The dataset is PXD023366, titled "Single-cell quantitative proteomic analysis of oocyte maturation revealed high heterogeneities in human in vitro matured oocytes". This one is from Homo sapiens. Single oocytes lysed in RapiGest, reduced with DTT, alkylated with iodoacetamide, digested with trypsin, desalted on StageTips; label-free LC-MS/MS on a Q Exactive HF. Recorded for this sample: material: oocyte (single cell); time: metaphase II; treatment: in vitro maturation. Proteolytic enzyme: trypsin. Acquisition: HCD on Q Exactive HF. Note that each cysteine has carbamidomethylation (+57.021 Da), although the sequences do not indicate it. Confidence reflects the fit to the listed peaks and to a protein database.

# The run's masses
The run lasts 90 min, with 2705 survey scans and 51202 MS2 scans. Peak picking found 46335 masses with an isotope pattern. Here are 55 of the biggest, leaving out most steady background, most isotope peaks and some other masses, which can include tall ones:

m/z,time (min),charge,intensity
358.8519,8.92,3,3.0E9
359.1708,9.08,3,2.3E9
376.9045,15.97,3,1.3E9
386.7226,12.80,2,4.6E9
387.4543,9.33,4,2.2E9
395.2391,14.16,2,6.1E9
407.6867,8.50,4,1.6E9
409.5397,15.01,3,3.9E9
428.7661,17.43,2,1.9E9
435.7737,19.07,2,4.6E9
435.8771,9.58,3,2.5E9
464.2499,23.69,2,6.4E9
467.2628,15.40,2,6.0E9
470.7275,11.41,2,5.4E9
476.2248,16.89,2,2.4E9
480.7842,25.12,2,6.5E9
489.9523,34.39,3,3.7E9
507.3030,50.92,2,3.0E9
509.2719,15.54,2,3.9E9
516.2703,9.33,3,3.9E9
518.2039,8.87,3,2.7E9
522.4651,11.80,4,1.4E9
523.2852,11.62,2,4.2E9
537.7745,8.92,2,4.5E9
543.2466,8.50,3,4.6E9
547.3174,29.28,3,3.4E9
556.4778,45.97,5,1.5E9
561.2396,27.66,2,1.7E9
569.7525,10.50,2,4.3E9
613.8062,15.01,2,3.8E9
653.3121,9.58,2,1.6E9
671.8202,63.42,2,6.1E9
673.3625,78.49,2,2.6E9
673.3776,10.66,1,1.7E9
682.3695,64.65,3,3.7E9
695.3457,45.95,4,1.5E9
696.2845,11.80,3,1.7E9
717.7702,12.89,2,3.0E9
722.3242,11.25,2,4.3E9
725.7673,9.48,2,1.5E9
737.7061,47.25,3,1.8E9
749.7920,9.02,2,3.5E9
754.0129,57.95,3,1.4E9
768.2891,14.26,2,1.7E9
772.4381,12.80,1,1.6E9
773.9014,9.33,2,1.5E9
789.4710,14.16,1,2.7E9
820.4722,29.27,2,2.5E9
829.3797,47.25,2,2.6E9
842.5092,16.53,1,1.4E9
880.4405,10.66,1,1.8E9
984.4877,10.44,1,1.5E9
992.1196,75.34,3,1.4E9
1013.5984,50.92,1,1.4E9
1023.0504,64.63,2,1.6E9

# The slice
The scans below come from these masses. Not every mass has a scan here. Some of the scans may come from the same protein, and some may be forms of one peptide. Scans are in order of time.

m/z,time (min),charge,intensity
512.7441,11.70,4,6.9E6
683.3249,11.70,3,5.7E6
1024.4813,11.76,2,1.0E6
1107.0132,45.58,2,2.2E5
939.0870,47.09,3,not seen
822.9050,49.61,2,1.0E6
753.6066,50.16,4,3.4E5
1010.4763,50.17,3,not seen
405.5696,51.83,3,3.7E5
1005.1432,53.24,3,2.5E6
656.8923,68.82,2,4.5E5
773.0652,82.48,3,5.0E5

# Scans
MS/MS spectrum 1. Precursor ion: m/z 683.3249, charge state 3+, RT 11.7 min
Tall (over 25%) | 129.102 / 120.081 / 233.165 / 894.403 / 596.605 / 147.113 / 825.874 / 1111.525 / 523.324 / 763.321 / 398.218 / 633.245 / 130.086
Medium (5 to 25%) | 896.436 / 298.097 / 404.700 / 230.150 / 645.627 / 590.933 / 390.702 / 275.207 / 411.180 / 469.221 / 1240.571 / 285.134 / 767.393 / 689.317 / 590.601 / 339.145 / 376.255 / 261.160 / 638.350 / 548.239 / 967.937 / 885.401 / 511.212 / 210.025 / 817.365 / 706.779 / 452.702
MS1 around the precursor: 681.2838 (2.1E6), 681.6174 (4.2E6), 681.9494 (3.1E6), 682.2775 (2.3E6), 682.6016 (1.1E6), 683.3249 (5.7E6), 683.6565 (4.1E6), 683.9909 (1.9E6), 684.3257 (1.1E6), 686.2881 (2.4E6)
Putative peptide: LFHCLHESQEEDFTKK
Probability correct: 99%
Alternative assignments: none close
From: NACHT, LRR and PYD domains-containing protein 13 (NLRP13, Q86W25)
Labelled peaks: {"129.102": "y_1-18", "120.081": "imm F", "233.165": "a_2", "894.403": "y_14(2+)", "596.605": "y_14(3+)", "147.113": "y_1", "825.874": "y_13(2+)", "1111.525": "y_9", "523.324": "y_4", "763.321": "b_12(2+)", "398.218": "b_3", "130.086": "y_1-17", "896.436": "y_7", "298.097": "internal-HC", "404.700": "b_6(2+)", "230.150": "internal-TK", "645.627": "y_15(3+)", "275.207": "y_2", "411.180": "internal-HCL", "469.221": "b_7(2+)", "1240.571": "y_10", "285.134": "internal-FH", "767.393": "y_6", "689.317": "y_11(2+)", "376.255": "y_3", "261.160": "b_2", "638.350": "y_5", "548.239": "internal-HCLH", "967.937": "y_15(2+)", "885.401": "y_14-18(2+)", "817.365": "y_13-17(2+)"}

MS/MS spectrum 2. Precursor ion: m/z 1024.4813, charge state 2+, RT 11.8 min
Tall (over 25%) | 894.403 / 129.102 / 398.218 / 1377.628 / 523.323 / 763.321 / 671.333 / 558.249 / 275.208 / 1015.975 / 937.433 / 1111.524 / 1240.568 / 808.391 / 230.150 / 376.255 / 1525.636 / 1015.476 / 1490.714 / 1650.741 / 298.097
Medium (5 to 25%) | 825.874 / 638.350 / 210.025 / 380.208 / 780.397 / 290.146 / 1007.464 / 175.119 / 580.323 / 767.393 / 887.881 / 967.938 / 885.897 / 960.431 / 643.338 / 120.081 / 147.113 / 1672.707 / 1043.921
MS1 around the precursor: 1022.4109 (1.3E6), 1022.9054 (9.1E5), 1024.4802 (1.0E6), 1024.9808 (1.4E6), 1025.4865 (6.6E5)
The same neutral mass as scan 1, in a different charge state and at about the same time. The peaks in common include scan 1's y_4, y_5, y_6, y_9, y_10, y_13(2+), y_14(2+) and y_15(2+).
Putative peptide: LFHCLHESQEEDFTKK
Probability correct: 99%
Alternative assignments: none close
From: NACHT, LRR and PYD domains-containing protein 13 (NLRP13, Q86W25)
Labelled peaks: {"894.403": "y_14(2+)", "129.102": "y_1-18", "398.218": "b_3", "1377.628": "y_11", "523.323": "y_4", "763.321": "b_12(2+)", "671.333": "b_5", "558.249": "b_4", "275.208": "y_2", "1015.975": "prec-17(2+)", "937.433": "b_7", "1111.524": "y_9", "1240.568": "y_10", "808.391": "b_6", "230.150": "internal-TK", "376.255": "y_3", "1525.636": "b_12", "1015.476": "prec-18(2+)", "1490.714": "y_12", "1650.741": "y_13", "298.097": "internal-HC", "825.874": "y_13(2+)", "638.350": "y_5", "380.208": "b_3-18", "780.397": "a_6", "1007.464": "y_8-17", "767.393": "y_6", "967.938": "y_15(2+)", "885.897": "y_14-17(2+)", "643.338": "a_5", "120.081": "imm F", "147.113": "y_1", "1672.707": "b_13"}

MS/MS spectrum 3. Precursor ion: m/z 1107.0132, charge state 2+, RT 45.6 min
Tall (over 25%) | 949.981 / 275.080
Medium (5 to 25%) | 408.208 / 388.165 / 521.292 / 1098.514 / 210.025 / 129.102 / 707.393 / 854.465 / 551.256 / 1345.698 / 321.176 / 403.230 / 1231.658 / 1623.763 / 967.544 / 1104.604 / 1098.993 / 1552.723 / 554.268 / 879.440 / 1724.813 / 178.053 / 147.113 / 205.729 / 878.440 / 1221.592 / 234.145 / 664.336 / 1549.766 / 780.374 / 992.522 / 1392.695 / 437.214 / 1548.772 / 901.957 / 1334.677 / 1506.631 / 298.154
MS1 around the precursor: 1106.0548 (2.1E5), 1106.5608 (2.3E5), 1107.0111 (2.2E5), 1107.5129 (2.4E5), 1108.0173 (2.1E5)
Putative peptide: CNLTTACCQHLFSVLSSSK
Probability correct: 99%
Alternative assignments: none close
From: NACHT, LRR and PYD domains-containing protein 13 (NLRP13, Q86W25)
Labelled peaks: {"275.080": "b_2", "408.208": "y_4", "388.165": "b_3", "521.292": "y_5", "129.102": "y_1-18", "707.393": "y_7", "854.465": "y_8", "321.176": "y_3", "1623.763": "y_14", "967.544": "y_9", "1104.604": "y_10", "1552.723": "y_13", "1724.813": "y_15", "147.113": "y_1", "234.145": "y_2", "1392.695": "y_12", "1506.631": "b_12"}

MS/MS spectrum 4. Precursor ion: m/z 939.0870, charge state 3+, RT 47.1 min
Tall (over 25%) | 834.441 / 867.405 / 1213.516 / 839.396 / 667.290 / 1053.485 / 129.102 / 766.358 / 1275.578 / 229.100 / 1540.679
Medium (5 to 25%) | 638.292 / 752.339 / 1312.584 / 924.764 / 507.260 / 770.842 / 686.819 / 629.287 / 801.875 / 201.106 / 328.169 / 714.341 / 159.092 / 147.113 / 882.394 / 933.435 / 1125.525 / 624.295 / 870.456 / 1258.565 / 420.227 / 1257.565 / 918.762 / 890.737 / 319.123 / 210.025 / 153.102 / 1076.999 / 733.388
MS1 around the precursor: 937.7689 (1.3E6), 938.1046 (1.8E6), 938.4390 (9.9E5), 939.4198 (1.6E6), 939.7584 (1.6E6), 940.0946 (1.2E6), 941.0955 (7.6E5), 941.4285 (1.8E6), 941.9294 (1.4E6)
Putative peptide: KNETLFHSCSAPMVCWTVCSCLK
Probability correct: 99%
Alternative assignments: none close
From: NACHT, LRR and PYD domains-containing protein 13 (NLRP13, Q86W25)
Labelled peaks: {"867.405": "y_7", "1213.516": "y_9", "667.290": "y_5", "1053.485": "y_8", "129.102": "y_1-18", "766.358": "y_6", "1275.578": "b_11", "229.100": "internal-PM", "1540.679": "y_12", "638.292": "b_11(2+)", "752.339": "b_13(2+)", "1312.584": "y_10", "507.260": "y_4", "770.842": "y_12(2+)", "686.819": "b_12(2+)", "629.287": "b_11-18(2+)", "801.875": "b_14(2+)", "201.106": "internal-PM-28", "328.169": "internal-PMV", "159.092": "imm W", "147.113": "y_1", "1258.565": "b_11-18 iso1", "420.227": "y_3", "1257.565": "b_11-18", "733.388": "b_6"}

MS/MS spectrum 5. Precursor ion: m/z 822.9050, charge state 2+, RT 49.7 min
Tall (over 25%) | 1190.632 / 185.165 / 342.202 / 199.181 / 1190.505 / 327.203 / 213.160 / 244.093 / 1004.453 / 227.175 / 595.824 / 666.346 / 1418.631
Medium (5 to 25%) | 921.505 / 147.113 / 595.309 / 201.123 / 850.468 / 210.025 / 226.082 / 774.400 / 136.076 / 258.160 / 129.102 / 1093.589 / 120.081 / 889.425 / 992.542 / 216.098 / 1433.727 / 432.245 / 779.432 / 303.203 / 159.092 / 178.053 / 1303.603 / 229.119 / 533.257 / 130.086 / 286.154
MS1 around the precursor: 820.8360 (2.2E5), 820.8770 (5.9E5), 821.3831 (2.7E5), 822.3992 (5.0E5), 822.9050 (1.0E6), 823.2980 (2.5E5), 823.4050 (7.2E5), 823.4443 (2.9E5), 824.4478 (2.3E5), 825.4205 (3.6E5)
Putative peptide: ILDLGEN(+0.98)DLQDDGVK
Probability correct: 99%
Alternative assignments: none close
From: NACHT, LRR and PYD domains-containing protein 13 (NLRP13, Q86W25)
Labelled peaks: {"342.202": "b_3", "199.181": "a_2", "1004.453": "y_9", "227.175": "b_2", "1418.631": "y_13", "147.113": "y_1", "774.400": "y_7", "129.102": "y_1-18", "889.425": "y_8", "303.203": "y_3", "1303.603": "y_12", "533.257": "y_5", "130.086": "y_1-17"}

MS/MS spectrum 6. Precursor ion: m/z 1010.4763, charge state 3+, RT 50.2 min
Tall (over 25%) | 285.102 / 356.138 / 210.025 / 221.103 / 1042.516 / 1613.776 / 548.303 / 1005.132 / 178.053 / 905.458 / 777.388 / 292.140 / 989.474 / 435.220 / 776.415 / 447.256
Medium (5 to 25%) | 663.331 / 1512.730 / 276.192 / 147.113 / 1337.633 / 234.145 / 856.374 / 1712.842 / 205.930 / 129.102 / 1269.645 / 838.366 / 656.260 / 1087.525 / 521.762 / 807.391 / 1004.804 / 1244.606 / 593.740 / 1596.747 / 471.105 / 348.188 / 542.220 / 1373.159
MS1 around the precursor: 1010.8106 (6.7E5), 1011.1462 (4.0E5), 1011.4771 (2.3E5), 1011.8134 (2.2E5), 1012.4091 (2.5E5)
Putative peptide: M(+15.99)HAWNSICSTLVTNENLHELDLSNSK
Probability correct: 99%
Alternative assignments: none close
From: NACHT, LRR and PYD domains-containing protein 13 (NLRP13, Q86W25)
Labelled peaks: {"285.102": "b_2", "356.138": "b_3", "221.103": "b_2-64", "1042.516": "y_9", "1613.776": "y_14", "548.303": "y_5", "1005.132": "prec-17(3+) iso1", "905.458": "y_8", "292.140": "b_3-64", "435.220": "y_4", "776.415": "y_7", "663.331": "y_6", "1512.730": "y_13", "147.113": "y_1", "1337.633": "y_23(2+)", "234.145": "y_2", "856.374": "b_7", "1712.842": "y_15", "129.102": "y_1-18", "1269.645": "y_11", "838.366": "b_7-18", "656.260": "b_5", "1087.525": "y_19(2+)", "521.762": "y_9(2+)", "807.391": "y_14(2+)", "1004.804": "prec-17(3+)", "1244.606": "y_22(2+)", "593.740": "b_10-18(2+)", "1596.747": "y_14-17", "348.188": "y_3", "542.220": "b_4", "1373.159": "y_24(2+)"}

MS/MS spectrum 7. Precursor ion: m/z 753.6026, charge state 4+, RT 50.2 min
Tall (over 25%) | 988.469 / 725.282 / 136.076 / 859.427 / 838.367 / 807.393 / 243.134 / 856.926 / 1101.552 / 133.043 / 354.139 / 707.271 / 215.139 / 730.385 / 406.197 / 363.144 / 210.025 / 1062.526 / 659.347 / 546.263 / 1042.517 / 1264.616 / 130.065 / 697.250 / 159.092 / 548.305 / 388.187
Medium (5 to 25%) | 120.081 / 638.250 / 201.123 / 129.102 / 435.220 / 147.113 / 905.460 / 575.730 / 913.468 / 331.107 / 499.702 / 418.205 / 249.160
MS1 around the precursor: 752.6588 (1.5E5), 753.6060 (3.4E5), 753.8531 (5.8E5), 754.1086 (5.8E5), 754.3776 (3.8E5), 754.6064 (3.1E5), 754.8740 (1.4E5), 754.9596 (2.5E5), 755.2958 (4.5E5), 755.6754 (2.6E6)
Putative peptide: none found

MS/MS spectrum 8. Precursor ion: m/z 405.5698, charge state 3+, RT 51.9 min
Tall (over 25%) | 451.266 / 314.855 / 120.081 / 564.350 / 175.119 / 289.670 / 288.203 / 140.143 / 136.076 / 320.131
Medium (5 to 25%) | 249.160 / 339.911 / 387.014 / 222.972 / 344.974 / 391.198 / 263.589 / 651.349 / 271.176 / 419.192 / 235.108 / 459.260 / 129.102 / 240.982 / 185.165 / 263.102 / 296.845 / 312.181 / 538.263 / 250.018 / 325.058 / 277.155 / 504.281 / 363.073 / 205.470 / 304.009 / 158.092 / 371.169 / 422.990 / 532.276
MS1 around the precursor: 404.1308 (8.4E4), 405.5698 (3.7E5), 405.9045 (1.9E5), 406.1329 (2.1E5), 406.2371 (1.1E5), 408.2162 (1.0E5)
Putative peptide: FKDFLLYLR
Probability correct: 99%
Alternative assignments: none close
From: N-acetyllactosaminide beta-1,3-N-acetylglucosaminyltransferase 2 (B3GNT2, Q9NY97)
Labelled peaks: {"451.266": "y_3", "120.081": "imm F", "564.350": "y_4", "175.119": "y_1", "288.203": "y_2", "136.076": "imm Y", "249.160": "internal-LY-28", "391.198": "b_3", "651.349": "b_5", "271.176": "y_2-17", "235.108": "internal-DF-28", "263.102": "internal-DF", "538.263": "b_4", "277.155": "internal-LY", "504.281": "internal-KDFL", "158.092": "y_1-17"}

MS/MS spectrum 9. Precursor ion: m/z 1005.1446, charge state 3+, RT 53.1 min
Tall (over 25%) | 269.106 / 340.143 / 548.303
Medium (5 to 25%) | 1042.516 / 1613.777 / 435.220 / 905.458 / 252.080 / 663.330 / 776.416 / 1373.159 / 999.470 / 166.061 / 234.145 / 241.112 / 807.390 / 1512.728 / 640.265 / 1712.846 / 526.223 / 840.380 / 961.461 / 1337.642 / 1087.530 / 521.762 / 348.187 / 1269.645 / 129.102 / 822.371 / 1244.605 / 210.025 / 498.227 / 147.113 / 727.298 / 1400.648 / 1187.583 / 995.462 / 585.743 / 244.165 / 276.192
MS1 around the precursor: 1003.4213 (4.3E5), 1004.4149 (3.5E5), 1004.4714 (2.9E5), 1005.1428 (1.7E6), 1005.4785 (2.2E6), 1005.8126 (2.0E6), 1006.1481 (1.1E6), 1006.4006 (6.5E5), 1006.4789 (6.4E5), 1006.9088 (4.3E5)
Compared with scan 6, this peptide measures about 16.00 Da lighter. Recurring here: that scan's y_13, y_14, y_14(2+), y_15, y_19(2+), y_22(2+), y_23(2+) and y_24(2+). Moved by the same mass: that scan's b_2 to 269.106, b_3 to 340.143, b_4 to 526.223, b_5 to 640.265, b_7 to 840.380.
Putative peptide: MHAWNSICSTLVTNENLHELDLSNSK
Probability correct: 99%
Alternative assignments: none close
From: NACHT, LRR and PYD domains-containing protein 13 (NLRP13, Q86W25)
Labelled peaks: {"269.106": "b_2", "340.143": "b_3", "548.303": "y_5", "1042.516": "y_9", "1613.777": "y_14", "435.220": "y_4", "905.458": "y_8", "663.330": "y_6", "776.416": "y_7", "1373.159": "y_24(2+)", "999.470": "prec-17(3+)", "234.145": "y_2", "241.112": "a_2", "807.390": "y_14(2+)", "1512.728": "y_13", "640.265": "b_5", "1712.846": "y_15", "526.223": "b_4", "840.380": "b_7", "961.461": "y_25(3+)", "1337.642": "y_23(2+)", "1087.530": "y_19(2+)", "521.762": "y_9(2+)", "348.187": "y_3", "1269.645": "y_11", "129.102": "y_1-18", "822.371": "b_7-18", "1244.605": "y_22(2+)", "498.227": "a_4", "147.113": "y_1", "727.298": "b_6", "1400.648": "b_12", "1187.583": "y_21(2+)", "585.743": "b_10-18(2+)"}

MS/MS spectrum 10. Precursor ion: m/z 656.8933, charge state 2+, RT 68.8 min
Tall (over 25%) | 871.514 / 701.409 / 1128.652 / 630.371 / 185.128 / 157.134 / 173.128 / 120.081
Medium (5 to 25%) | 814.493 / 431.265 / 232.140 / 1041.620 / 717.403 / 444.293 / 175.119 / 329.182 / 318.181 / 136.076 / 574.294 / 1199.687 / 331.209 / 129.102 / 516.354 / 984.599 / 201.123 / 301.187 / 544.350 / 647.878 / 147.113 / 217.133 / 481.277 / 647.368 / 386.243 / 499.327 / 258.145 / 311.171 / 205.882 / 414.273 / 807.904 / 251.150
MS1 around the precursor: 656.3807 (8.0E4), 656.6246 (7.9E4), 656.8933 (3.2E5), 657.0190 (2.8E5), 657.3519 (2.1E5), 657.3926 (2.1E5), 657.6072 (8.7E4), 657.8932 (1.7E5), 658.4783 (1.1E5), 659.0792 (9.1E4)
Putative peptide: IASGLGLAWIVGR
Probability correct: 99%
Alternative assignments: none close
From: Glutathione S-transferase 3, mitochondrial (MGST3, O14880)
Labelled peaks: {"871.514": "y_8", "701.409": "y_6", "1128.652": "y_11", "630.371": "y_5", "185.128": "b_2", "157.134": "a_2", "814.493": "y_7", "232.140": "y_2", "1041.620": "y_10", "444.293": "y_4", "175.119": "y_1", "329.182": "b_4", "1199.687": "y_12", "331.209": "y_3", "984.599": "y_9", "301.187": "a_4", "481.277": "b_6-18", "258.145": "internal-SGL", "311.171": "b_4-18"}

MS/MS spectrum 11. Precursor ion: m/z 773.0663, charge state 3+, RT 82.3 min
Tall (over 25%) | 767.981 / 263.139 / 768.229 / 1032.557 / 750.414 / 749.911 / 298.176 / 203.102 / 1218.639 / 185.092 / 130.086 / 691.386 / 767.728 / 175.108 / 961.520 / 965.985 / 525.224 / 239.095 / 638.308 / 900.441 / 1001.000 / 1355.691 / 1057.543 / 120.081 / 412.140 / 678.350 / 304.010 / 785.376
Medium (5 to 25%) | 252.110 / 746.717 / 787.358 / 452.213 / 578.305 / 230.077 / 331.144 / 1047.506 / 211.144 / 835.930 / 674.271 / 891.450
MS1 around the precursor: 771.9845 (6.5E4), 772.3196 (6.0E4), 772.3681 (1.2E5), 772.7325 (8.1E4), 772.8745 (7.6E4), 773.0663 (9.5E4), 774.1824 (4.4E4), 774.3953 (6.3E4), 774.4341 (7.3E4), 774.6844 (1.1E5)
Putative peptide: TTLAMQAMLHWANGVLFQQR selected as M+1
Probability correct: 90%
Alternative assignments: none close
From: NACHT, LRR and PYD domains-containing protein 13 (NLRP13, Q86W25)
Labelled peaks: {"1032.557": "y_9", "298.176": "b_3-18", "203.102": "b_2", "1218.639": "y_10", "185.092": "b_2-18", "691.386": "y_5", "175.108": "a_2", "961.520": "y_8", "1001.000": "y_17(2+)", "1355.691": "y_11", "1057.543": "y_18(2+)", "120.081": "imm F", "678.350": "y_11(2+)", "578.305": "y_4", "331.144": "internal-AMQ", "835.930": "y_14(2+)", "891.450": "y_15-17(2+)"}

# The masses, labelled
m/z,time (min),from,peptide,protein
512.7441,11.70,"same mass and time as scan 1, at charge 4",LFHCLHESQEEDFTKK,NLRP13
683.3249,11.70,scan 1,LFHCLHESQEEDFTKK,NLRP13
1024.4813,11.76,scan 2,LFHCLHESQEEDFTKK,NLRP13
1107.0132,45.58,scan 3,CNLTTACCQHLFSVLSSSK,NLRP13
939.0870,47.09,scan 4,KNETLFHSCSAPMVCWTVCSCLK,NLRP13
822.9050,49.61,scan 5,ILDLGEN(+0.98)DLQDDGVK,NLRP13
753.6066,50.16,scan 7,unknown,-
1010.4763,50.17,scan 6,M(+15.99)HAWNSICSTLVTNENLHELDLSNSK,NLRP13
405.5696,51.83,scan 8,FKDFLLYLR,B3GNT2
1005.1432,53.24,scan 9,MHAWNSICSTLVTNENLHELDLSNSK,NLRP13
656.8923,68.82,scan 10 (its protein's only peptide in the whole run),IASGLGLAWIVGR,MGST3 (rests on one peptide)
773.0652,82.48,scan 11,TTLAMQAMLHWANGVLFQQR selected as M+1,NLRP13

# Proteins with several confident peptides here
- Scans 1, 2, 3, 4, 5, 6, 9 and 11: 6 peptides of NACHT, LRR and PYD domains-containing protein 13 (NLRP13, Q86W25). These scans cover residues 242-261, 414-436, 638-653, 712-737, 956-970 and 990-1008 of its 1043 residues.